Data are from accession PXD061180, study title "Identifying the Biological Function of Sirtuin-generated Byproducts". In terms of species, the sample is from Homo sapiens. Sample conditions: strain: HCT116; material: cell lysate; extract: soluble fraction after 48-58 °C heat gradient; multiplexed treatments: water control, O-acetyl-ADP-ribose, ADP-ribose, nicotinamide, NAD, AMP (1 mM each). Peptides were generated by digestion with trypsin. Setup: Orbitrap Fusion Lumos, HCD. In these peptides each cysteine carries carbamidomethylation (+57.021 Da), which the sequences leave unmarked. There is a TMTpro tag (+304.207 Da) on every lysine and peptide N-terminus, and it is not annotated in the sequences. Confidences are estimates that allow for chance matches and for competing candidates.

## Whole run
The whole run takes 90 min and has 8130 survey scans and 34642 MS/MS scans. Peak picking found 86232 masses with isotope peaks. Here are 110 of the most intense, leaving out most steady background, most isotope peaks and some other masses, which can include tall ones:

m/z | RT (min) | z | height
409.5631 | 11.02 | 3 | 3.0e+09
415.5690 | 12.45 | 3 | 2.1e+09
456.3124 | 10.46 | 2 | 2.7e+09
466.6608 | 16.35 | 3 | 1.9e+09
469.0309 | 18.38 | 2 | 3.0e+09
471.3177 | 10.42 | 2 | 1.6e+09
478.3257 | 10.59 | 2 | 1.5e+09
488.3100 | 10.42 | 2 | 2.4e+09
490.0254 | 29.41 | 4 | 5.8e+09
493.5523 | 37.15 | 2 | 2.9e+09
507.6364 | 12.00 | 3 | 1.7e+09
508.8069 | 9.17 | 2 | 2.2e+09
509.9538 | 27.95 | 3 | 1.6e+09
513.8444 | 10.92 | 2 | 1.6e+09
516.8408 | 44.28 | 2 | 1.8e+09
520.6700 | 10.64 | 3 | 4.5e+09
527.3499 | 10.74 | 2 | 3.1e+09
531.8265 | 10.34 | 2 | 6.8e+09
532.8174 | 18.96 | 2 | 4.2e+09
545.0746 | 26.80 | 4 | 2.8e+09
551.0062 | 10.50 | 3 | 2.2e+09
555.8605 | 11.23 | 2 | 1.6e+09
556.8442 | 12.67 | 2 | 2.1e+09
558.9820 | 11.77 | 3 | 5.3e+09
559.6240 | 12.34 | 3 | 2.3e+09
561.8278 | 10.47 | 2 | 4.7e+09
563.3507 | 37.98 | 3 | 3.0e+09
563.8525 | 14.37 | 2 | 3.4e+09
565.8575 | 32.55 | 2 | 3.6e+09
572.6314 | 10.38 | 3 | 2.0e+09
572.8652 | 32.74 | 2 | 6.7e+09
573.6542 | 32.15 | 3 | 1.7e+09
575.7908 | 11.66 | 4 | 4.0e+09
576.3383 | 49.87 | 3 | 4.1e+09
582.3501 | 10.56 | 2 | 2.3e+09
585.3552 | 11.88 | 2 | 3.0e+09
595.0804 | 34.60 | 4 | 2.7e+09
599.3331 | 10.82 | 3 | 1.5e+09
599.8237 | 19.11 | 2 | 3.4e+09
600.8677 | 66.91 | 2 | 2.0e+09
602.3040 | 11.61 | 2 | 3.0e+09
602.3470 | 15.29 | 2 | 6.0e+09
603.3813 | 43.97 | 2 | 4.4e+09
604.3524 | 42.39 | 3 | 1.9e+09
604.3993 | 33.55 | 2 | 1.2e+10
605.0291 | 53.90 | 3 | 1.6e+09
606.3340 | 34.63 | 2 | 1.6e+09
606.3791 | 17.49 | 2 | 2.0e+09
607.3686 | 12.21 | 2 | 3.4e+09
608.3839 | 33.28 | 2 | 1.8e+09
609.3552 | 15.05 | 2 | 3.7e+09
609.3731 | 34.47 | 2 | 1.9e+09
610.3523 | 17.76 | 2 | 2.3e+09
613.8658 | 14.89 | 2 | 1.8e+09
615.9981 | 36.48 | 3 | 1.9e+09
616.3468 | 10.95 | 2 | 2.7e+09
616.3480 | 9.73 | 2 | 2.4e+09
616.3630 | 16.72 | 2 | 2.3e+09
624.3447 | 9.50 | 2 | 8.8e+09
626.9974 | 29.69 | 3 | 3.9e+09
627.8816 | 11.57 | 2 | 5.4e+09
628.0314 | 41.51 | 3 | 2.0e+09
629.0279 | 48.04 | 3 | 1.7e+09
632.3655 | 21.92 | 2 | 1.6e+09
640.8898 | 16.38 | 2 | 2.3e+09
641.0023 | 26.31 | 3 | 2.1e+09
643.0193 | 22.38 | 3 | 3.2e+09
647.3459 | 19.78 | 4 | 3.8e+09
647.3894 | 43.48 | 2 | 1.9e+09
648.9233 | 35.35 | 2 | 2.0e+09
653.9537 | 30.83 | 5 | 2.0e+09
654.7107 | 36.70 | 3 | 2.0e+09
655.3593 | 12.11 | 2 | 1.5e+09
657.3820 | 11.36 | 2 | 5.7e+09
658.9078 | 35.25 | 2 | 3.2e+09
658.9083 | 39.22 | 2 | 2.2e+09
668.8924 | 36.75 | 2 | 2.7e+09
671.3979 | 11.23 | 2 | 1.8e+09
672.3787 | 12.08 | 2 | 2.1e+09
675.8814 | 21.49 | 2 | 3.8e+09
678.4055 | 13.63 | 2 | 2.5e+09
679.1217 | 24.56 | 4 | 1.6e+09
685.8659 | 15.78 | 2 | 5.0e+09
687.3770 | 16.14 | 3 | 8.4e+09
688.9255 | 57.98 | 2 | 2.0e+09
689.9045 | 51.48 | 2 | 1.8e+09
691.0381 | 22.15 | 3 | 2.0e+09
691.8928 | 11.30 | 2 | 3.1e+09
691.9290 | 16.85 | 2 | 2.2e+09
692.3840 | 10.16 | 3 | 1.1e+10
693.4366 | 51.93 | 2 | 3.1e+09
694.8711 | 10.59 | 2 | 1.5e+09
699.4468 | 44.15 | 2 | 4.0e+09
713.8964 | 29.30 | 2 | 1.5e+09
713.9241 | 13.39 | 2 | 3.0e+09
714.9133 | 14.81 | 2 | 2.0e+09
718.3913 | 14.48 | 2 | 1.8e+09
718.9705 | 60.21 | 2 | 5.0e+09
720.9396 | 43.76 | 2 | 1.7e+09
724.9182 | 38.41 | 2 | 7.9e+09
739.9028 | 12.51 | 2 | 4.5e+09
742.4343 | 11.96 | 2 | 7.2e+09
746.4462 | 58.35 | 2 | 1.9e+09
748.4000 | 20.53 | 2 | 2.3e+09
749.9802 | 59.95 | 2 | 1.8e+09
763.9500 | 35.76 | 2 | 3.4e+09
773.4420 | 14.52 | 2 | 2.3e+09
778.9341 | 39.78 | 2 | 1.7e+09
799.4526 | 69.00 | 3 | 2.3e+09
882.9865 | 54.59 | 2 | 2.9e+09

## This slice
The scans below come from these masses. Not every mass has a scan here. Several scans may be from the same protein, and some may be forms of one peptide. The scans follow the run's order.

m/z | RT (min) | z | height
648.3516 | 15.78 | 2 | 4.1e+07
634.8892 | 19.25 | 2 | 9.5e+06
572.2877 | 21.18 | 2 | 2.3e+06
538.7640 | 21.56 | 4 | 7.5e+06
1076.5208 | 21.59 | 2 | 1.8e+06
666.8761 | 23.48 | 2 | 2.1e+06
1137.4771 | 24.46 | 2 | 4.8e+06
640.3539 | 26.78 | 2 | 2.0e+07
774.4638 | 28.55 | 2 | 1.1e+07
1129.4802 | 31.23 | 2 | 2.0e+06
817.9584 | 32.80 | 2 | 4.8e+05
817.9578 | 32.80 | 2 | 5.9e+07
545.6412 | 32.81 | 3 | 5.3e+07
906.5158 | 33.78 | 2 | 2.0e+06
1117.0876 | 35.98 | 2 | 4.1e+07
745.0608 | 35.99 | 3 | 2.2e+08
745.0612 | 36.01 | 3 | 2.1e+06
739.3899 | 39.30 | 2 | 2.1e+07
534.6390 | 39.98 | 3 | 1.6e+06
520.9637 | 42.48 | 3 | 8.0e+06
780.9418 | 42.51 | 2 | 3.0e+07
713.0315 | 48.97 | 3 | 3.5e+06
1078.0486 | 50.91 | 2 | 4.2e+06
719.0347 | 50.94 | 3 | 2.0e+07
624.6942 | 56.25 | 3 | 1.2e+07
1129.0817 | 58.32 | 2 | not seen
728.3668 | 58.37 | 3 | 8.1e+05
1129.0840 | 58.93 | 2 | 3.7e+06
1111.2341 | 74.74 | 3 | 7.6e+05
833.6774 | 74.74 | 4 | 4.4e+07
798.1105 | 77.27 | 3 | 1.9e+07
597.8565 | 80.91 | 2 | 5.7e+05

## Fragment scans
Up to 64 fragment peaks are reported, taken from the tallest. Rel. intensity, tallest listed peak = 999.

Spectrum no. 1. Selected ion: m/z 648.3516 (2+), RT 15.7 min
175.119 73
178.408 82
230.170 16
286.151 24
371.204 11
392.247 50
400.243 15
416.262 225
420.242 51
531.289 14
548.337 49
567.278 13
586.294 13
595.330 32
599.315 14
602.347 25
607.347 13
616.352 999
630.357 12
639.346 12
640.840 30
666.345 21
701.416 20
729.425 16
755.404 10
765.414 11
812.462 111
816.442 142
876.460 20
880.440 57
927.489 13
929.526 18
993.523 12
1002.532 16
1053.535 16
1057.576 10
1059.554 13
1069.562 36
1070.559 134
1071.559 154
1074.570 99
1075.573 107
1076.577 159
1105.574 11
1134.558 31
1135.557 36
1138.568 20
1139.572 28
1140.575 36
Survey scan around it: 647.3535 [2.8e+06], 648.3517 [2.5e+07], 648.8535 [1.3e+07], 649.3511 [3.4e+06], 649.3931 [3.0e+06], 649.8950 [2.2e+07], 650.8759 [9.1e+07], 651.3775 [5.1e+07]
Explained peaks:
y1 +R: 175.119
y3 +IQ: 416.262
y4 +D: 531.289
y5 +V: 630.357
y6 +V: 729.425
y7 +M[+15.9949]: 876.460
b1 +D: 420.242
b2 +M[+15.9949]: 567.278
b3 +V: 666.345
b4 +V: 765.414
b5 +D: 880.440
b6 +I: 993.523
y2-NH3: 286.151
y7-CH4SO: 812.462
b3-CH4SO: 602.347
b4-CH4SO: 701.416
b5-CH4SO: 816.442
b6-CH4SO: 929.526
a1: 392.247
prec-CH4SO++: 616.352
prec-H2O++: 639.346
Likeliest peptide: DM[+15.9949]VVDIQR
Confidence: 99%

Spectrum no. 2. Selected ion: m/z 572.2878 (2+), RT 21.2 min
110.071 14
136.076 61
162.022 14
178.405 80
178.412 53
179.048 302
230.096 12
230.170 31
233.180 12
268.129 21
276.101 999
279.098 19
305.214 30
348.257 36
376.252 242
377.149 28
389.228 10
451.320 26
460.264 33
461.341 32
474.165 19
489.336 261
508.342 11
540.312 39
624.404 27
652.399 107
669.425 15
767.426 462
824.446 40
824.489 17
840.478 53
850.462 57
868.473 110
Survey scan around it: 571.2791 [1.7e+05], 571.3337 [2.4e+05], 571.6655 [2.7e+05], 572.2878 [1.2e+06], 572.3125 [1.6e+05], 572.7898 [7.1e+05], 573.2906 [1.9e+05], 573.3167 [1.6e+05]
Explained peaks:
y1 +C: 179.048
y2 +P: 276.101
y3 +T: 377.149
b1 +A: 376.252
b2 +I: 489.336
b3 +Y: 652.399
b4 +D: 767.426
b5 +T: 868.473
y4-H2O: 474.165
b5-H2O: 850.462
a1: 348.257
a2: 461.341
a3: 624.404
a5: 840.478
internal YD: 279.098
immonium Y: 136.076
tag ion: 305.214
Likeliest peptide: AIYDTPC
Confidence: 99%

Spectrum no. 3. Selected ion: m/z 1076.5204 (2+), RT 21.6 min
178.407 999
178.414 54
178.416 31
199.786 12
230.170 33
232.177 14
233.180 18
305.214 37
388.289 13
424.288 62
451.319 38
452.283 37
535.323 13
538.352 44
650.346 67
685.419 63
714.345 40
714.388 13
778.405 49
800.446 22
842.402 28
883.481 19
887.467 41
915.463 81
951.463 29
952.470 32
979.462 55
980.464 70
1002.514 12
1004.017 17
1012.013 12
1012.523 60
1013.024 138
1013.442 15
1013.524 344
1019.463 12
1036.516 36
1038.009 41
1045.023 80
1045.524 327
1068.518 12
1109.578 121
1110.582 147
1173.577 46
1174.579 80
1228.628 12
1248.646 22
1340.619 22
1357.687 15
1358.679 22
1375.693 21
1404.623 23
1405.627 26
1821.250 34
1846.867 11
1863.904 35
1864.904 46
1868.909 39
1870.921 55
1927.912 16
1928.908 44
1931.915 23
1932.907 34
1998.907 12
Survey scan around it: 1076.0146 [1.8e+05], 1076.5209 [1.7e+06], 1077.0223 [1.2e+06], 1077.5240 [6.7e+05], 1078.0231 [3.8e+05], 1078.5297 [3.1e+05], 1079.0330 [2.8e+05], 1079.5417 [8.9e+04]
Explained peaks:
y1 +K: 451.319
y2 +S: 538.352
y3 +F: 685.419
y4 +D: 800.446
y7 +PEM[+15.9949]: 1173.577
b1 +F: 452.283
b3 +M[+15.9949]D: 714.345
b4 +Q: 842.402
b5 +H: 979.462
y5-CH4SO: 883.481
y6-CH4SO: 1012.523
y7-CH4SO: 1109.578
b2-CH4SO: 535.323
b3-CH4SO: 650.346
b4-CH4SO: 778.405
b5-CH4SO: 915.463
a1: 424.288
a5: 951.463
tag ion: 305.214
a5 13C: 952.470
y7-CH4SO 13C: 1110.582
Likeliest peptide: FM[+15.9949]DQHPEM[+15.9949]DFSK
Confidence: 90%

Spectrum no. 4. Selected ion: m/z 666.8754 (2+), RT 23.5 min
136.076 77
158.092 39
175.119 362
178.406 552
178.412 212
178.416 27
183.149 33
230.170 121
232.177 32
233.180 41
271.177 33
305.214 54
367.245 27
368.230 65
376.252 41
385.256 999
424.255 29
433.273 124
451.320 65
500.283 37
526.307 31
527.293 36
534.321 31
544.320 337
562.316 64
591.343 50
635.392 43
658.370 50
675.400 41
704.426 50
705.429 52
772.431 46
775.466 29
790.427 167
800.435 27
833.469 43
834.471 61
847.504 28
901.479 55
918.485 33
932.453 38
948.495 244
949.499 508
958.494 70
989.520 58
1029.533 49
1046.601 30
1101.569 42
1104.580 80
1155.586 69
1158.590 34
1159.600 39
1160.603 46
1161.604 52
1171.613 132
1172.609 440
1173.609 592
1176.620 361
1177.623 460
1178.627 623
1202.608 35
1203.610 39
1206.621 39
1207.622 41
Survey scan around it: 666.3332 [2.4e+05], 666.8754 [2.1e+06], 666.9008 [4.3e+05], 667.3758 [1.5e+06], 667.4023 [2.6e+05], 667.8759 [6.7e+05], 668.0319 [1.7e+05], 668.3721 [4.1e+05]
Explained peaks:
y1 +R: 175.119
y3 +PL: 385.256
y4 +D: 500.283
b1 +Q: 433.273
b2 +T: 534.321
b3 +G: 591.343
b4 +L: 704.426
b5 +E: 833.469
b6 +D: 948.495
y1-NH3: 158.092
y2-NH3: 271.177
y3-H2O: 367.245
y3-NH3: 368.230
tag ion: 305.214
Likeliest peptide: QTGLEDPLR
Confidence: 99%

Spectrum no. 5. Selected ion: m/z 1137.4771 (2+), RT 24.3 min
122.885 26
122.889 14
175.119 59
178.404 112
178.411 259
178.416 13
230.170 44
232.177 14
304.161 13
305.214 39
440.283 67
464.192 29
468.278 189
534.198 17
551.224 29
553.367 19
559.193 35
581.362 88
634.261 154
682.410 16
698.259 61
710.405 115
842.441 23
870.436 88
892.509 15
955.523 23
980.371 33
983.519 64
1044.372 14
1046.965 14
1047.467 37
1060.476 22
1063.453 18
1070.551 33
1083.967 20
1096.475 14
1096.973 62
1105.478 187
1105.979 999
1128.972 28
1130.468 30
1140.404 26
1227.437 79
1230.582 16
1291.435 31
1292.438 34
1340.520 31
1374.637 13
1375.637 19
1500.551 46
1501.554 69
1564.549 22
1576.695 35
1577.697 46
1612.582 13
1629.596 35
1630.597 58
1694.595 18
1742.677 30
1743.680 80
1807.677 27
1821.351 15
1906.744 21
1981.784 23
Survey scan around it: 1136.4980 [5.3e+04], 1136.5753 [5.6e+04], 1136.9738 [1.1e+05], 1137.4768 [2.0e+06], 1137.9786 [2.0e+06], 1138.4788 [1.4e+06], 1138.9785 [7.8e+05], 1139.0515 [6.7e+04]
Explained peaks:
y1 +R: 175.119
y2 +E: 304.161
y3 +C: 464.192
y4 +S: 551.224
y5 +M[+15.9949]: 698.259
y9: 1044.372
y11 +SC: 1291.435
y13 +CI: 1564.549
b1 +Y: 468.278
b2 +L: 581.362
b3 +E: 710.405
b4 +C: 870.436
b5 +I: 983.519
b6 +S: 1070.551
b7 +C: 1230.582
b9 +GS: 1374.637
b11 +SD: 1576.695
y4-NH3: 534.198
y5-CH4SO: 634.261
y9-CH4SO: 980.371
y10-CH4SO: 1140.404
y11-CH4SO: 1227.437
y12-CH4SO: 1340.520
y13-CH4SO: 1500.551
y14-CH4SO: 1629.596
y15-CH4SO: 1742.677
a1: 440.283
a2: 553.367
a3: 682.410
a4: 842.441
a5: 955.523
prec-CH4SO++: 1105.478
prec-NH3++: 1128.972
tag ion: 305.214
y11 13C: 1292.438
b9 13C: 1375.637
y13-CH4SO 13C: 1501.554
b11 13C: 1577.697
y14-CH4SO 13C: 1630.597
Likeliest peptide: YLECISCGSSDM[+15.9949]SCER
Confidence: 99%

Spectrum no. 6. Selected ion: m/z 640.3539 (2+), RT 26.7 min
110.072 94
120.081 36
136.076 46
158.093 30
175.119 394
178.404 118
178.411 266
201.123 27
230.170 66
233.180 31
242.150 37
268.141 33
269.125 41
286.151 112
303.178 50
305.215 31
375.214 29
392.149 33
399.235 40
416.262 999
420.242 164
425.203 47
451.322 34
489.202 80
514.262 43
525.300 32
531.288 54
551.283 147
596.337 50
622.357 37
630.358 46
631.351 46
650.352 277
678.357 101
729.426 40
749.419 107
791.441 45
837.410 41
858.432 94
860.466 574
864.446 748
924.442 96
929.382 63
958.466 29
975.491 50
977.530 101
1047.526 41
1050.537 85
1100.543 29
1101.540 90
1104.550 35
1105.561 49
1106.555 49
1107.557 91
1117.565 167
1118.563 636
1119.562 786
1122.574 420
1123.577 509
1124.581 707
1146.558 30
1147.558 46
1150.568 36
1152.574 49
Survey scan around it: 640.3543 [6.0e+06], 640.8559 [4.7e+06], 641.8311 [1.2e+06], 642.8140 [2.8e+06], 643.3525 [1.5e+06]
Relative to scan 1, the neutral mass is about 16.00 Da lighter. Recurring here: scan 1's b1, y1, y3, y4, y5 and y6. Moved by the same mass: that scan's b2 to 551.283, b3 to 650.352, b4 to 749.419, b5 to 864.446, b6 to 977.530.
Explained peaks:
y1 +R: 175.119
y2 +Q: 303.178
y3 +I: 416.262
y4 +D: 531.288
y5 +V: 630.358
y6 +V: 729.426
y7 +M: 860.466
b1 +D: 420.242
b2 +M: 551.283
b3 +V: 650.352
b4 +V: 749.419
b5 +D: 864.446
b6 +I: 977.530
y1-NH3: 158.093
y2-NH3: 286.151
y3-NH3: 399.235
y4-NH3: 514.262
a3: 622.357
prec-H2O++: 631.351
internal IQ: 242.150
tag ion: 305.215
Likeliest peptide: DMVVDIQR
Confidence: 99%

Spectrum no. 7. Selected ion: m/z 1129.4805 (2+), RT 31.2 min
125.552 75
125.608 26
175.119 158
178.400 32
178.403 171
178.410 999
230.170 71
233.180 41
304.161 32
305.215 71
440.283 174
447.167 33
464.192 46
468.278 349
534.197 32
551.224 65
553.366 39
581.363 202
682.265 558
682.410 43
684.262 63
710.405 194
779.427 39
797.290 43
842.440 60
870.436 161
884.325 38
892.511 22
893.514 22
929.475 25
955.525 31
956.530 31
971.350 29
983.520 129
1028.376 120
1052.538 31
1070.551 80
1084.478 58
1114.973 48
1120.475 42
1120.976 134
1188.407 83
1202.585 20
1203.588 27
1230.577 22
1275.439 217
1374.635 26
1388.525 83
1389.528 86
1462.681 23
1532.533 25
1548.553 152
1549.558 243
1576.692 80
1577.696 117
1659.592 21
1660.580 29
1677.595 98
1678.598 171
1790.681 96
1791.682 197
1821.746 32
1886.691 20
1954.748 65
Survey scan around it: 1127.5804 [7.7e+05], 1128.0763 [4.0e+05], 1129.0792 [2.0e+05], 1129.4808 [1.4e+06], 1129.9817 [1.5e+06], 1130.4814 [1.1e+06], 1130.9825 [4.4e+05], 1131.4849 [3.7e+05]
Compared with scan 5, the neutral mass is about 15.99 Da lighter. The peaks in common include scan 5's b6, b7, b9, b11, y1, y2, y3 and y4. Moved by the same mass: scan 5's y5 to 682.265, y9 to 1028.376, y11 to 1275.439, y13 to 1548.553.
Explained peaks:
y1 +R: 175.119
y2 +E: 304.161
y3 +C: 464.192
y4 +S: 551.224
y5 +M: 682.265
y6 +D: 797.290
y7 +S: 884.325
y8 +S: 971.350
y9 +G: 1028.376
y10 +C: 1188.407
y11 +S: 1275.439
y12 +I: 1388.525
y13 +C: 1548.553
y14 +E: 1677.595
y15 +L: 1790.681
b1 +Y: 468.278
b2 +L: 581.363
b3 +E: 710.405
b4 +C: 870.436
b5 +I: 983.520
b6 +S: 1070.551
b7 +C: 1230.577
b9 +GS: 1374.635
b11 +SD: 1576.692
y3-NH3: 447.167
y4-NH3: 534.197
y14-H2O: 1659.592
y14-NH3: 1660.580
b6-H2O: 1052.538
a1: 440.283
a2: 553.366
a3: 682.410
a4: 842.440
a5: 955.525
a7: 1202.585
prec-H2O++: 1120.475
prec-NH3++: 1120.976
tag ion: 305.215
a5 13C: 956.530
a7 13C: 1203.588
y12 13C: 1389.528
y13 13C: 1549.558
b11 13C: 1577.696
y14 13C: 1678.598
y15 13C: 1791.682
Likeliest peptide: YLECISCGSSDMSCER
Confidence: 99%

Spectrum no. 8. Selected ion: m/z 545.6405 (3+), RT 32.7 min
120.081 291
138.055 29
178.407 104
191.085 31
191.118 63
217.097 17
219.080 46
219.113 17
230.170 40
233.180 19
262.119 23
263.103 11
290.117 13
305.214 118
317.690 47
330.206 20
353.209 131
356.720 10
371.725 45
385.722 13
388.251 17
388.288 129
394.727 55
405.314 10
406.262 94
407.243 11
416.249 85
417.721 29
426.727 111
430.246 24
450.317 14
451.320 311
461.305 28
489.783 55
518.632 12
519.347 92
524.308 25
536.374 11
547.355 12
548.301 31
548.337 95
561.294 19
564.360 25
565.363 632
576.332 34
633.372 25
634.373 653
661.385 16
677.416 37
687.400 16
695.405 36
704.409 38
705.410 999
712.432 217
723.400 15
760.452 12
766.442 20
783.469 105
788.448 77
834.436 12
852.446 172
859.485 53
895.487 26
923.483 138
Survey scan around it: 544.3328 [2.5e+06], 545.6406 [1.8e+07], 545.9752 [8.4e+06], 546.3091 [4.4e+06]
Explained peaks:
y1 +K: 451.320
y2 +N: 565.363
y3 +F: 712.432
y3++: 356.720
y4 +A: 783.469
b1 +T: 406.262
b2 +L: 519.347
b3 +D: 634.373
b4 +A: 705.410
b5 +M[+15.9949]: 852.446
b6 +A: 923.483
y2-H2O: 547.355
y2-NH3: 548.337
y3-NH3: 695.405
y4-NH3: 766.442
b4-H2O: 687.400
b5-CH4SO: 788.448
b5-H2O: 834.436
b6-CH4SO: 859.485
a4: 677.416
a6: 895.487
prec-CH4SO+++: 524.308
internal AM[+15.9949]-CO: 191.085
internal AF-CO: 191.118
internal AM[+15.9949]: 219.080
internal AF: 219.113
internal FN: 262.119
internal AM[+15.9949]A: 290.117
immonium F: 120.081
tag ion: 305.214
Likeliest peptide: TLDAM[+15.9949]AFNK
Confidence: 99%

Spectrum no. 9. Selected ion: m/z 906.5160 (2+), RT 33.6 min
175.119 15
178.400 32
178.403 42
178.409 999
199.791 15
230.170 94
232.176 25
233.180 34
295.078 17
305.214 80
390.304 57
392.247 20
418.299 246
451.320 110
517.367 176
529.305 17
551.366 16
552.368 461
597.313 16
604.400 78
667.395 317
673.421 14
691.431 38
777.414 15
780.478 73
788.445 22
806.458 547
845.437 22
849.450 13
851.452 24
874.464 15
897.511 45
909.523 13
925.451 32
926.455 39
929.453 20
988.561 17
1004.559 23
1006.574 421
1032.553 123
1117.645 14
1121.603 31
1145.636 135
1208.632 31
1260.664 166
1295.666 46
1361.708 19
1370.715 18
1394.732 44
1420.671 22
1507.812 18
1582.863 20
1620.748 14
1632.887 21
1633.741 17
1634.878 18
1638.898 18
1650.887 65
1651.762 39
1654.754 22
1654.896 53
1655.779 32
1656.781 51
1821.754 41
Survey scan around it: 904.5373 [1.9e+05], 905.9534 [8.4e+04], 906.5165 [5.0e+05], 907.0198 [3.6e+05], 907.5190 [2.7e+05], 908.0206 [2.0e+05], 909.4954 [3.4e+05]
Explained peaks:
y1 +K: 451.320
y2 +T: 552.368
y3 +N[+0.9840]: 667.395
y4 +I: 780.478
y5 +E: 909.523
y6 +P: 1006.574
y7 +D: 1121.603
y8 +S: 1208.632
y9 +S: 1295.666
y10 +V: 1394.732
b1 +L: 418.299
b2 +V: 517.367
b3 +S: 604.400
b4 +S: 691.431
b5 +D: 806.458
b7 +PE: 1032.553
b8 +I: 1145.636
b9 +N[+0.9840]: 1260.664
b10 +T: 1361.708
y6-H2O: 988.561
b4-H2O: 673.421
b5-H2O: 788.445
a1: 390.304
a7: 1004.559
a8: 1117.645
prec-H2O++: 897.511
tag ion: 305.214
Likeliest peptide: LVSSDPEIN[+0.9840]TK
Confidence: 99%

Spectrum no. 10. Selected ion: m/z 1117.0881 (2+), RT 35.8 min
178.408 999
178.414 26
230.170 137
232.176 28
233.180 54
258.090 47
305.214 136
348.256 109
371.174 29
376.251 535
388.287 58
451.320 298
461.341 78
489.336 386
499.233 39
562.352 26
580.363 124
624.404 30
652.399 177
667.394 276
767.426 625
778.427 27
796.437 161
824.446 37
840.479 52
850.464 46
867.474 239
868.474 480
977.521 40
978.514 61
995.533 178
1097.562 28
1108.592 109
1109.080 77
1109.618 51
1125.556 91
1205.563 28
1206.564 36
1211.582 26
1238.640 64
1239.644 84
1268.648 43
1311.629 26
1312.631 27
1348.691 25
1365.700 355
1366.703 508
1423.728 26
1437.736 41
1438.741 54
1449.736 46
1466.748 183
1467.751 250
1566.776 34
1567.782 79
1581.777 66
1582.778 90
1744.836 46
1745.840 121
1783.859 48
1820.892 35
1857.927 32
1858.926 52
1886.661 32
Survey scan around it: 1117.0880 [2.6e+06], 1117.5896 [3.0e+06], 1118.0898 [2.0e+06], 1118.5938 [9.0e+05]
Relative to scan 2, this peptide measures about 1089.60 Da heavier. Shared peaks include scan 2's b1, b2, b3, b4 and b5. Moved by the same mass: scan 2's y1 to 1268.648 (y8 here), y2 to 1365.700 (y9 here), y3 to 1466.748 (y10 here).
Explained peaks:
y1 +K: 451.320
y2 +E: 580.363
y3 +S: 667.394
y4 +E: 796.437
y5 +A: 867.474
y6 +Q: 995.533
y8 +CI: 1268.648
y9 +P: 1365.700
y10 +T: 1466.748
y11 +D: 1581.777
y12 +Y: 1744.836
y13 +I: 1857.927
b1 +A: 376.251
b2 +I: 489.336
b3 +Y: 652.399
b4 +D: 767.426
b5 +T: 868.474
b7 +PC: 1125.556
b8 +I: 1238.640
b9 +Q: 1366.703
b10 +A: 1437.736
b11 +E: 1566.776
y2-H2O: 562.352
y4-H2O: 778.427
y6-H2O: 977.521
y6-NH3: 978.514
b5-H2O: 850.464
b9-H2O: 1348.691
a1: 348.256
a2: 461.341
a3: 624.404
a5: 840.479
a7: 1097.562
internal PC: 258.090
internal PCI: 371.174
internal PCIQ: 499.233
tag ion: 305.214
b8 13C: 1239.644
b10 13C: 1438.741
y10 13C: 1467.751
y11 13C: 1582.778
y13 13C: 1858.926
Likeliest peptide: AIYDTPCIQAESEK
Confidence: 99%

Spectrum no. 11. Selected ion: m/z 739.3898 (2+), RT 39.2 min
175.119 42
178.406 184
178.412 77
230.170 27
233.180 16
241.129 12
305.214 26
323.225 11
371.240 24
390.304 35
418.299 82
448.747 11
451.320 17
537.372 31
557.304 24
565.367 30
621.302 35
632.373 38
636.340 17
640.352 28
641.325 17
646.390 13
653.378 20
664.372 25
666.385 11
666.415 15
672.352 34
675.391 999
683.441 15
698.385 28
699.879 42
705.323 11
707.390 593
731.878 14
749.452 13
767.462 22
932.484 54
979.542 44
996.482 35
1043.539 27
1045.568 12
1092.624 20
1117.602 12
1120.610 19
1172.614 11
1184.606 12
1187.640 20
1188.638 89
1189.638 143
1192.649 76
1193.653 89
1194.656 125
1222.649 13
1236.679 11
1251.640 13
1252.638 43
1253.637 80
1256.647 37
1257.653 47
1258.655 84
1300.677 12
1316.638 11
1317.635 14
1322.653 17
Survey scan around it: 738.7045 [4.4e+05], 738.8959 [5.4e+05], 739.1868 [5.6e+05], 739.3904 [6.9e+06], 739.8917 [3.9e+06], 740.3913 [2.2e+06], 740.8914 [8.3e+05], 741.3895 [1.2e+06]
Explained peaks:
y1 +R: 175.119
b1 +L: 418.299
b2 +F: 565.367
b3 +T: 666.415
b4 +T: 767.462
b6 +M[+15.9949]E: 1043.539
y3-CH4SO: 371.240
y8-CH4SO: 996.482
b4-H2O: 749.452
b6-CH4SO: 979.542
b7-CH4SO: 1092.624
a1: 390.304
a2: 537.372
prec-CH4SO++: 707.390
tag ion: 305.214
Likeliest peptide: LFTTM[+15.9949]ELM[+15.9949]R
Confidence: 90%

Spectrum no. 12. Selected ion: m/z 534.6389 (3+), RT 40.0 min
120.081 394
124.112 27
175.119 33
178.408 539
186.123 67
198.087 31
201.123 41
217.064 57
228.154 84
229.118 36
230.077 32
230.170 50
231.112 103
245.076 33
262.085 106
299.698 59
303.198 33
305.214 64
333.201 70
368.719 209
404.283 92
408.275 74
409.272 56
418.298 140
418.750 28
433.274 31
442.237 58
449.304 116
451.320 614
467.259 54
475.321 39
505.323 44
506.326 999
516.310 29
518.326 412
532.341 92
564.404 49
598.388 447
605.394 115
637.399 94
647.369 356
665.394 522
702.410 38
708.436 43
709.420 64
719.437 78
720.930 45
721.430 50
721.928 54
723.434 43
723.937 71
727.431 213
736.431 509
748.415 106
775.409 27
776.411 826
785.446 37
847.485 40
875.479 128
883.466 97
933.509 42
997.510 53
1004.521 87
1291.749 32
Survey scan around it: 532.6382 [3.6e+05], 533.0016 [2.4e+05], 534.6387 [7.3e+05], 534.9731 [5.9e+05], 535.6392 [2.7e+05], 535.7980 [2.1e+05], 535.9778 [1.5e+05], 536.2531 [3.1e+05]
Explained peaks:
y1 +K: 451.320
y2 +F: 598.388
y2++: 299.698
y3 +E: 727.431
b1 +L: 418.298
b2 +G: 475.321
b3 +G: 532.341
b4 +D: 647.369
b5 +E: 776.411
b6 +V: 875.479
b7 +E: 1004.521
y3-H2O: 709.420
a5: 748.415
a6: 847.485
internal GGD: 230.077
immonium F: 120.081
tag ion: 305.214
Likeliest peptide: LGGDEVEFK
Confidence: 99%

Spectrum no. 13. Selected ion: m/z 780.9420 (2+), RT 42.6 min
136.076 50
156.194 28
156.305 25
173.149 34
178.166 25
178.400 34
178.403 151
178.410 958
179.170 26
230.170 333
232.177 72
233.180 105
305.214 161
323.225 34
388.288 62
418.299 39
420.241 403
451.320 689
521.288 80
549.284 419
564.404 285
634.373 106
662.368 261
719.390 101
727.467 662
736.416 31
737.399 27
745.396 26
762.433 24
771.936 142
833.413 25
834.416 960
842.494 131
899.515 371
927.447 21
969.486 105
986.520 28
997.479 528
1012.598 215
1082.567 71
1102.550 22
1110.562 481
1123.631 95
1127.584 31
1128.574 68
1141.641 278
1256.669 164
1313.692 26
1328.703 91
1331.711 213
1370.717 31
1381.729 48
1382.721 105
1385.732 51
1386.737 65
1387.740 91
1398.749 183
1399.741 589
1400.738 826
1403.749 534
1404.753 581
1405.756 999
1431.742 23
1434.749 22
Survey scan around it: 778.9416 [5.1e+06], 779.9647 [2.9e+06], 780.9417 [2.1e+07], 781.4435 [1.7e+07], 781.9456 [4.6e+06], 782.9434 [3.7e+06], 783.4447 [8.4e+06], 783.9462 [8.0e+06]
Explained peaks:
y1 +K: 451.320
y2 +L: 564.404
y3 +Y: 727.467
y4 +D: 842.494
y5 +G: 899.515
y6 +L: 1012.598
y7 +E: 1141.641
b1 +D: 420.241
b2 +E: 549.284
b3 +L: 662.368
b4 +G: 719.390
b5 +D: 834.416
b6 +Y: 997.479
b7 +L: 1110.562
y7-H2O: 1123.631
a2: 521.288
a3: 634.373
a6: 969.486
a7: 1082.567
prec-H2O++: 771.936
immonium Y: 136.076
tag ion: 305.214
Likeliest peptide: DELGDYLK
Confidence: 99%

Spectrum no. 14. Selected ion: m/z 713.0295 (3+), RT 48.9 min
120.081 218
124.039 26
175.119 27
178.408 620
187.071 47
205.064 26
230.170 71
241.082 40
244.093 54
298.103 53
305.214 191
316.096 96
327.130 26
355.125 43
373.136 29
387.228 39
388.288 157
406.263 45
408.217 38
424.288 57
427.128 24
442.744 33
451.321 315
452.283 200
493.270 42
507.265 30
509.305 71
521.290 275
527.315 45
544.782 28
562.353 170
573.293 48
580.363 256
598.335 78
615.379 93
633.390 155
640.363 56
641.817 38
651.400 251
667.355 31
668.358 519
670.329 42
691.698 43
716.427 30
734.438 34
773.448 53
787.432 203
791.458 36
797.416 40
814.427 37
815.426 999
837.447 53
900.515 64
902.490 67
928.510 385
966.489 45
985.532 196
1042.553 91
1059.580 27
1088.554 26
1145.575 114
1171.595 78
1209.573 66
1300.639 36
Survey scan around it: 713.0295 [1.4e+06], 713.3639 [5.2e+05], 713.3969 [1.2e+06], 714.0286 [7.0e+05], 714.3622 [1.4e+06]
Explained peaks:
y1 +K: 451.321
y2 +E: 580.363
y3 +A: 651.400
y6 +E[-18.0106]GM[+15.9949]: 966.489
y9 +GGE: 1209.573
b1 +T: 406.263
b2 +D: 521.290
b3 +F: 668.358
b4 +F: 815.426
b5 +I: 928.510
b6 +G: 985.532
b7 +G: 1042.553
b8 +E: 1171.595
y2-H2O: 562.353
y3-H2O: 633.390
y4-CH4SO: 734.438
y5-CH4SO: 791.458
y5-H2O: 837.447
y6-CH4SO: 902.490
y8-CH4SO: 1088.554
y9-CH4SO: 1145.575
b4-H2O: 797.416
a3: 640.363
a4: 787.432
a5: 900.515
prec-CH4SO+++: 691.698
internal GE: 187.071
internal GM[+15.9949]: 205.064
internal EE[-18.0106]: 241.082
internal GGE: 244.093
internal GEE[-18.0106]: 298.103
internal E[-18.0106]GM[+15.9949]: 316.096
internal GGEE[-18.0106]: 355.125
immonium F: 120.081
tag ion: 305.214
Likeliest peptide: TDFFIGGEE[-18.0106]GM[+15.9949]AEK
Confidence: 40%
Next best: TDFFIGGEEGM[+15.9949]AE[-18.0106]K - 30%; something unlisted - 30%
The peaks do not settle the modification site.

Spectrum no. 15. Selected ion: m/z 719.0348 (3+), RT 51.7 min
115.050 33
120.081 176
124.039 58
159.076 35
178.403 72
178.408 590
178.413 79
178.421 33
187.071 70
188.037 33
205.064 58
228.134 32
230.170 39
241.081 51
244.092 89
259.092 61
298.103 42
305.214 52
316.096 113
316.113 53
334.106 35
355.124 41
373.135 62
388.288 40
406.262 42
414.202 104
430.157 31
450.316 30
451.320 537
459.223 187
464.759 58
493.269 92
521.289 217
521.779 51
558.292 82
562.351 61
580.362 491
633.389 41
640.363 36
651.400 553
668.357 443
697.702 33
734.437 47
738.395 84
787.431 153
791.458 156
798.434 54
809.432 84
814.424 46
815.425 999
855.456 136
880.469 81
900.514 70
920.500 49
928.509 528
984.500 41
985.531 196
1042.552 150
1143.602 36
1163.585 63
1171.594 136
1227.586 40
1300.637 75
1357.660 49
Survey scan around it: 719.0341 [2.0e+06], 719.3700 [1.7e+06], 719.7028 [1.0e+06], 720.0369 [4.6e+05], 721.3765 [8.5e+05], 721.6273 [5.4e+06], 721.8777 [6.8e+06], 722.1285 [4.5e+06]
Explained peaks:
y1 +K: 451.320
y2 +E: 580.362
y3 +A: 651.400
y4 +M[+15.9949]: 798.434
y5 +G: 855.456
y6 +E: 984.500
y9 +GGE: 1227.586
b1 +T: 406.262
b2 +D: 521.289
b3 +F: 668.357
b4 +F: 815.425
b5 +I: 928.509
b6 +G: 985.531
b7 +G: 1042.552
b8 +E: 1171.594
b9 +E: 1300.637
b10 +G: 1357.660
y2-H2O: 562.351
y3-H2O: 633.389
y4-CH4SO: 734.437
y5-CH4SO: 791.458
y6-CH4SO: 920.500
y9-CH4SO: 1163.585
a3: 640.363
a4: 787.431
a5: 900.514
a8: 1143.602
prec-CH4SO+++: 697.702
internal GG: 115.050
internal GE-CO: 159.076
internal GE: 187.071
internal GM[+15.9949]: 205.064
internal IGG: 228.134
internal EE-H2O: 241.081
internal GGE: 244.092
internal EE: 259.092
internal GEE-H2O: 298.103
internal EGM[+15.9949]-H2O: 316.096
internal GEE: 316.113
internal EGM[+15.9949]: 334.106
internal GGEE: 373.135
immonium F: 120.081
tag ion: 305.214
Likeliest peptide: TDFFIGGEEGM[+15.9949]AEK
Confidence: 99%

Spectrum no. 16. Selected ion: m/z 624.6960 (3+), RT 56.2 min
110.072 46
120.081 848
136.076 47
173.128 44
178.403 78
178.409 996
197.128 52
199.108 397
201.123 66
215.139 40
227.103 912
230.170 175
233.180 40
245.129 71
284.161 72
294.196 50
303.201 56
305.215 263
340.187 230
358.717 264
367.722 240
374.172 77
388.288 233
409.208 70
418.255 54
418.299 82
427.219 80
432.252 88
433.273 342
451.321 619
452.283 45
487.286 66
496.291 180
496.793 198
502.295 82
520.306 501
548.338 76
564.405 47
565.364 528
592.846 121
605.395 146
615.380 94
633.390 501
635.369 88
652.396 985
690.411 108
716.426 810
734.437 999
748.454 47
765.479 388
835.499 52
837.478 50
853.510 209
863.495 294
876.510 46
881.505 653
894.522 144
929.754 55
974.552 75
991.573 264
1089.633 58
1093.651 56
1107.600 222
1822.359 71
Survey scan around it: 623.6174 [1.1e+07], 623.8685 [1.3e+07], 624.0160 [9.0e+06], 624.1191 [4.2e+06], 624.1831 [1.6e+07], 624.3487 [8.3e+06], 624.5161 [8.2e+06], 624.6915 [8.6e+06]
Explained peaks:
y1 +K: 451.321
y2 +N: 565.364
y3 +S: 652.396
y4 +L: 765.479
y5 +E: 894.522
y6 +P: 991.573
y6++: 496.291
b1 +Q: 433.273
b2 +S: 520.306
b3 +I: 633.390
b4 +T: 734.437
b5 +F: 881.505
b7 +PE: 1107.600
y2-NH3: 548.338
y3-NH3: 635.369
y4-NH3: 748.454
y5-H2O: 876.510
y6-NH3: 974.552
y6-H2O++: 487.286
b2-H2O: 502.295
b3-H2O: 615.380
b4-H2O: 716.426
b5-H2O: 863.495
a3: 605.395
a5: 853.510
internal SI-CO: 173.128
internal IT-H2O: 197.128
internal PE-CO: 199.108
internal SI: 201.123
internal IT: 215.139
internal PE: 227.103
internal FP: 245.129
internal PEL: 340.187
internal FPE: 374.172
internal PELS: 427.219
immonium F: 120.081
tag ion: 305.215
y6++ 13C: 496.793
Likeliest peptide: QSITFPELSNK
Confidence: 99%

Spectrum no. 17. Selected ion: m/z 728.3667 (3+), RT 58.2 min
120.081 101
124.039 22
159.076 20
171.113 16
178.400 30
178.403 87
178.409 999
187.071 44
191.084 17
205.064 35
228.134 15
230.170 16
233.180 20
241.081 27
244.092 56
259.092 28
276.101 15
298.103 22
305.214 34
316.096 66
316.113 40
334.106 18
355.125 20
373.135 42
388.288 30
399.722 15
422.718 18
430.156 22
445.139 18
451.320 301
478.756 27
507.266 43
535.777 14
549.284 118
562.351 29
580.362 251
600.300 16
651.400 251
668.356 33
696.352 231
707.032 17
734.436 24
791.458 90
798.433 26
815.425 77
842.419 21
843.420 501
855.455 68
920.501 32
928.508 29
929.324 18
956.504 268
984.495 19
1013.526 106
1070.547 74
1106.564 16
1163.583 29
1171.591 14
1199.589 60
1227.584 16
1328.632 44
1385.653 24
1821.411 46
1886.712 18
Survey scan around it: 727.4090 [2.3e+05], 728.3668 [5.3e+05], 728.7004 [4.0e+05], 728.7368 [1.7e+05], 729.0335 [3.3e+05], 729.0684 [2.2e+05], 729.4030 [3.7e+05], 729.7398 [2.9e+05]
Relative to scan 15, the neutral mass is about 28.00 Da heavier. The peaks in common include scan 15's y1, y2, y3, y4, y5, y6 and y9. Moved by the same mass: scan 15's b2 to 549.284, b3 to 696.352, b4 to 843.420, b5 to 956.504, b6 to 1013.526.
Explained peaks:
y1 +K: 451.320
y2 +E: 580.362
y3 +A: 651.400
y4 +M[+15.9949]: 798.433
y4++: 399.722
y5 +G: 855.455
y6 +E: 984.495
y9 +GGE: 1227.584
b2 +T[+27.9949]D: 549.284
b3 +F: 696.352
b4 +F: 843.420
b5 +I: 956.504
b6 +G: 1013.526
b7 +G: 1070.547
b8 +E: 1199.589
b9 +E: 1328.632
b10 +G: 1385.653
y2-H2O: 562.351
y4-CH4SO: 734.436
y5-CH4SO: 791.458
y6-CH4SO: 920.501
y8-CH4SO: 1106.564
y9-CH4SO: 1163.583
a3: 668.356
a4: 815.425
a5: 928.508
a8: 1171.591
prec-CH4SO+++: 707.032
internal GE-CO: 159.076
internal IG: 171.113
internal GE: 187.071
internal GM[+15.9949]: 205.064
internal IGG: 228.134
internal EE-H2O: 241.081
internal GGE: 244.092
internal EE: 259.092
internal GM[+15.9949]A: 276.101
internal GEE-H2O: 298.103
internal EGM[+15.9949]-H2O: 316.096
internal GEE: 316.113
internal EGM[+15.9949]: 334.106
internal GGEE: 373.135
immonium F: 120.081
tag ion: 305.214
Likeliest peptide: T[+27.9949]DFFIGGEEGM[+15.9949]AEK
Confidence: 90%

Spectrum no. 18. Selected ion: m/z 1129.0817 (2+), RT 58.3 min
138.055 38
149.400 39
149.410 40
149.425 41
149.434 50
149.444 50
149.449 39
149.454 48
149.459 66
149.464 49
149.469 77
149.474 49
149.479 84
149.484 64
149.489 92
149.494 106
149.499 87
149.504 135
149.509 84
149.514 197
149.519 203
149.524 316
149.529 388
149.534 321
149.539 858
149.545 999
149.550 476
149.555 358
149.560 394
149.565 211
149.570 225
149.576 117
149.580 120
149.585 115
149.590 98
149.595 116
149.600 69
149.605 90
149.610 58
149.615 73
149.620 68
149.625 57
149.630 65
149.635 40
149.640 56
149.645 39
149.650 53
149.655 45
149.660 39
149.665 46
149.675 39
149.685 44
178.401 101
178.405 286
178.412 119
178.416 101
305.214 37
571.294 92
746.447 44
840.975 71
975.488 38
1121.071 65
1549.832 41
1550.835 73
Explained peaks:
y5: 571.294
y14: 1549.832
b6: 975.488
tag ion: 305.214
y14 13C: 1550.835
Likeliest peptide: CNEGPILELENLPQNGR
Confidence: 60%
Next best: something unlisted - 40%

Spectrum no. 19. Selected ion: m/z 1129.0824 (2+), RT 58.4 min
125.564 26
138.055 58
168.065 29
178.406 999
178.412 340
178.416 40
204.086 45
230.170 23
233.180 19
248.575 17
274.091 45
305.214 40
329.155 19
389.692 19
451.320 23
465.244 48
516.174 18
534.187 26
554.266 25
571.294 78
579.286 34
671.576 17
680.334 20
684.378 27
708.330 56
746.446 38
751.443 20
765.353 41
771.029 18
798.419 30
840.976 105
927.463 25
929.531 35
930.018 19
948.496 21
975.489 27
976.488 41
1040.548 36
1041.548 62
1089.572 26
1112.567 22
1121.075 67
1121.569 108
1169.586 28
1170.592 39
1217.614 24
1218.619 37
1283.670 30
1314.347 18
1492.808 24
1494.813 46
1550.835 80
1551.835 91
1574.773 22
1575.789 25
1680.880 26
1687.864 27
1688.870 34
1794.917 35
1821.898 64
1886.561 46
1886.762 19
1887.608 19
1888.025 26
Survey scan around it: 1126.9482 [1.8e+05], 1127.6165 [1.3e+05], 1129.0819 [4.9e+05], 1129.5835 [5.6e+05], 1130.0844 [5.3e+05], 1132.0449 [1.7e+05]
Explained peaks:
y5: 571.294
y6 +L: 684.378
y7 +N: 798.419
y8 +E: 927.463
y9 +L: 1040.548
y10 +E: 1169.586
y13 +PIL: 1492.808
b1 +C: 465.244
b2 +N: 579.286
b3 +E: 708.330
b4 +G: 765.353
b6 +PI: 975.489
b8 +LE: 1217.614
y3-NH3: 329.155
y5-NH3: 554.266
a3: 680.334
tag ion: 305.214
y10 13C: 1170.592
Likeliest peptide: CNEGPILELENLPQNGR
Confidence: 99%

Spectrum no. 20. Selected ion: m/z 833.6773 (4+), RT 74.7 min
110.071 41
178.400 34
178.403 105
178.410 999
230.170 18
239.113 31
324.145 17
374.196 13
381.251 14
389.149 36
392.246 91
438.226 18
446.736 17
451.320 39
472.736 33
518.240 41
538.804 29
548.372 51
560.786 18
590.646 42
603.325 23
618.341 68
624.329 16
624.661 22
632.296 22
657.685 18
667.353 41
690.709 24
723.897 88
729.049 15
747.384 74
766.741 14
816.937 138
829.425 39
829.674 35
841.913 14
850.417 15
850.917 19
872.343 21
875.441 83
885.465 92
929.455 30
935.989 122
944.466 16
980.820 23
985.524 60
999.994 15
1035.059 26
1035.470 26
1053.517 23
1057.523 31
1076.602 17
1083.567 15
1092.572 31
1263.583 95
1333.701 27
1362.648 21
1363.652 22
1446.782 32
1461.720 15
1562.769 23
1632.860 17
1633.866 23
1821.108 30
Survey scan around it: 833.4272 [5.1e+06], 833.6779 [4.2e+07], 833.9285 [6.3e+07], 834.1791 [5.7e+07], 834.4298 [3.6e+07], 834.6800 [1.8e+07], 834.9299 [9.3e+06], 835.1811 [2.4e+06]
Explained peaks:
y1 +K: 451.320
y2 +P: 548.372
y4++ +GR: 381.251
y7 +GEE: 1076.602
y7++: 538.804
y8++ +E: 603.325
y9 +Q: 1333.701
y9++: 667.353
y10 +I: 1446.782
y10++: 723.897
y11 +W: 1632.860
y11++: 816.937
y12++ +H: 885.465
y12+++: 590.646
y13++ +T: 935.989
y13+++: 624.329
y14++ +V: 985.524
y15++ +V: 1035.059
y16++ +D: 1092.572
y22+++: 980.820
b1 +S: 392.246
b3 +PE: 618.341
b4 +E: 747.384
b5 +Q: 875.441
b6 +C: 1035.470
b8 +LD: 1263.583
b9 +V: 1362.648
b10 +V: 1461.720
b11 +T: 1562.769
b12++ +H: 850.417
b14++ +WI: 999.994
y16-H2O++: 1083.567
prec-NH3++++: 829.425
internal TH: 239.113
internal HW: 324.145
internal CLD: 389.149
immonium H: 110.071
y13+++ 13C: 624.661
prec-NH3++++ 13C: 829.674
b12++ 13C: 850.917
b9 13C: 1363.652
y11 13C: 1633.866
Likeliest peptide: SPEEQCLDVVTHWIQEGEEGRPK
Confidence: 99%

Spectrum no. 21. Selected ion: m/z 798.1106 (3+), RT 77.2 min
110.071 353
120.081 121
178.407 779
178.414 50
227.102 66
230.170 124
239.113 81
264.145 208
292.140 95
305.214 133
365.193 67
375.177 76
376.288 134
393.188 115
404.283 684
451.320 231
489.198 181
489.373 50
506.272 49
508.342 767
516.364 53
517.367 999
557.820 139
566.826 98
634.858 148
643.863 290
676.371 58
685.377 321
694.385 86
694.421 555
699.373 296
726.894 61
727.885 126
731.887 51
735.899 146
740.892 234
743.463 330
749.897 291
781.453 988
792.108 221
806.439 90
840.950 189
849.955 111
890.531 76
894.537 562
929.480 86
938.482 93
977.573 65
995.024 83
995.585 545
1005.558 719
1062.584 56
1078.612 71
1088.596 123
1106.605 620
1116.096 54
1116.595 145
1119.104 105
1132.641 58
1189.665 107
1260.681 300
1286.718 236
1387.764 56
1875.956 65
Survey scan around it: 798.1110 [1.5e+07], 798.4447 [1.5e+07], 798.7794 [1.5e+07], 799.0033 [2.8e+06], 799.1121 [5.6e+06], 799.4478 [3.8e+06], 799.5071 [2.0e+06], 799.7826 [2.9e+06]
Explained peaks:
y1 +K: 451.320
y2 +G: 508.342
y3 +W: 694.421
y4 +S: 781.453
y5 +L: 894.537
y6 +T: 995.585
y7 +H: 1132.641
y7++: 566.826
y8 +G: 1189.665
y9 +P: 1286.718
y9++: 643.863
y10 +T: 1387.764
y10++: 694.385
y14: 1875.956
y14++: 938.482
y15++ +L: 995.024
b1 +V: 404.283
b2 +L: 517.367
b4 +PE: 743.463
b5 +F: 890.531
b6 +D: 1005.558
b7 +T: 1106.605
b9 +PG: 1260.681
b10++ +H: 699.373
b11++ +T: 749.897
b12++ +L: 806.439
b13++ +S: 849.955
y6-H2O: 977.573
y7-H2O++: 557.820
y9-H2O++: 634.858
y10-H2O++: 685.377
y14-H2O++: 929.480
b7-H2O: 1088.596
b11-H2O++: 740.892
b13-H2O++: 840.950
a1: 376.288
a2: 489.373
a7: 1078.612
prec-H2O+++: 792.108
internal PE: 227.102
internal HT: 239.113
internal PGH: 292.140
internal TPGH: 393.188
internal PEFD: 489.198
internal PGHTL: 506.272
immonium H: 110.071
immonium F: 120.081
tag ion: 305.214
Likeliest peptide: VLPEFDTPGHTLSWGK
Confidence: 99%

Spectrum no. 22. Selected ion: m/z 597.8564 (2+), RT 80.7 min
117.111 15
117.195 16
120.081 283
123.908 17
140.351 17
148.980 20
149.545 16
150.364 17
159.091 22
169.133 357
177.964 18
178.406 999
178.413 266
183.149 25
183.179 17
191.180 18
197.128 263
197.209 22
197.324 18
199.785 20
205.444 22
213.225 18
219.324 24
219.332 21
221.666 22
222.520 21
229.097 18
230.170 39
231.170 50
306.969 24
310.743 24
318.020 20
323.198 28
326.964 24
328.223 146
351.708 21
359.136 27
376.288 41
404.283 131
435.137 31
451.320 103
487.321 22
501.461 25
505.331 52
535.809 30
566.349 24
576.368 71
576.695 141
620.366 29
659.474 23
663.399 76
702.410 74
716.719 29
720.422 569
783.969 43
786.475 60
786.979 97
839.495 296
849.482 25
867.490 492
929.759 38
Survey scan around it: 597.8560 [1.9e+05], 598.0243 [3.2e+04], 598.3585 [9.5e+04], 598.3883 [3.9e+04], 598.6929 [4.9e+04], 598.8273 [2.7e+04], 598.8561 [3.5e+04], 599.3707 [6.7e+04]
Explained peaks:
y2 +VI: 231.170
y3 +P: 328.223
b1 +V: 404.283
b2 +T: 505.331
b3 +A: 576.368
b4 +S: 663.399
b5 +G: 720.422
b6 +F: 867.490
b2-H2O: 487.321
b5-H2O: 702.410
b6-H2O: 849.482
a1: 376.288
a6: 839.495
immonium F: 120.081
Likeliest peptide: VTASGFPVI
Confidence: 99%

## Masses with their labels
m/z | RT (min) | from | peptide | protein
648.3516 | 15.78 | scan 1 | DM[+15.9949]VVDIQR | NUDC
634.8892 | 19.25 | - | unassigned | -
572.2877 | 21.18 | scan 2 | AIYDTPC | PSMD12
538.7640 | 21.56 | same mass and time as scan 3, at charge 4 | FM[+15.9949]DQHPEM[+15.9949]DFSK | NUDC
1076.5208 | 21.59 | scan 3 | FM[+15.9949]DQHPEM[+15.9949]DFSK | NUDC
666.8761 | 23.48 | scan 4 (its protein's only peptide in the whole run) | QTGLEDPLR | ERCC8 (rests on one peptide)
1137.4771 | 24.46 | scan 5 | YLECISCGSSDM[+15.9949]SCER | PLAUR
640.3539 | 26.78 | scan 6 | DMVVDIQR | NUDC
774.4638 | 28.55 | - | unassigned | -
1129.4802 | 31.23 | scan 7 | YLECISCGSSDMSCER | PLAUR
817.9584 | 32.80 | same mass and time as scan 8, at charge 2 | TLDAM[+15.9949]AFNK | HEXB
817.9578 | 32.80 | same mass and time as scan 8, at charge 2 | TLDAM[+15.9949]AFNK | HEXB
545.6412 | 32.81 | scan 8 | TLDAM[+15.9949]AFNK | HEXB
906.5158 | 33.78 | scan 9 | LVSSDPEIN[+0.9840]TK | NUDC
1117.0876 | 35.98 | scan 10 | AIYDTPCIQAESEK | PSMD12
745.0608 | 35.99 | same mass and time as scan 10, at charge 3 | AIYDTPCIQAESEK | PSMD12
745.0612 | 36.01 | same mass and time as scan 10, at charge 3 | AIYDTPCIQAESEK | PSMD12
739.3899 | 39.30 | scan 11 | LFTTM[+15.9949]ELM[+15.9949]R | PSMD12
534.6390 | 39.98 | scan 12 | LGGDEVEFK | HEXB
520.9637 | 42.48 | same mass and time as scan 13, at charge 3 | DELGDYLK | MRPL46
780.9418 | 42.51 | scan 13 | DELGDYLK | MRPL46
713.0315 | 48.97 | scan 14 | TDFFIGGEE[-18.0106]GM[+15.9949]AEK (only a guess) | NUDC, if the peptide is right
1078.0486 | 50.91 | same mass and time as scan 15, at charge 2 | TDFFIGGEEGM[+15.9949]AEK | NUDC
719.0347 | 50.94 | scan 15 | TDFFIGGEEGM[+15.9949]AEK | NUDC
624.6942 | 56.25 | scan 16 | QSITFPELSNK | HEXB
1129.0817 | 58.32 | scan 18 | CNEGPILELENLPQNGR (uncertain) | PLAUR, if the peptide is right
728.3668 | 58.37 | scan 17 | T[+27.9949]DFFIGGEEGM[+15.9949]AEK | NUDC
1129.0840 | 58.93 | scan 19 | CNEGPILELENLPQNGR | PLAUR
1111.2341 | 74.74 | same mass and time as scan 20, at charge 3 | SPEEQCLDVVTHWIQEGEEGRPK | PLAUR
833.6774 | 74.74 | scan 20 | SPEEQCLDVVTHWIQEGEEGRPK | PLAUR
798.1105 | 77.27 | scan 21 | VLPEFDTPGHTLSWGK | HEXB
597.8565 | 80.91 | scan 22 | VTASGFPVI | HEXB

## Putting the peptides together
- Scans 1, 3, 6, 9, 15 and 17: 4 peptides of Nuclear migration protein nudC (NUDC, Q9Y266). These scans cover residues 40-53, 197-204, 257-267 and 316-327 of its 331 residues. Scan 14 may belong here too.
- Scans 2, 10 and 11: 3 peptides of 26S proteasome non-ATPase regulatory subunit 12 (PSMD12, O00232). These scans cover residues 249-262 and 308-316 of its 456 residues.
- Scans 5, 7, 19 and 20: 3 peptides of Urokinase plasminogen activator surface receptor (PLAUR, Q03405). These scans cover residues 114-129, 139-161 and 198-214 of its 335 residues. Scan 18 may belong here too.
- Scans 8, 12, 16, 21 and 22: 5 peptides of Beta-hexosaminidase subunit beta (HEXB, P07686). These scans cover residues 222-230, 247-257, 285-300, 351-359 and 436-444 of its 556 residues.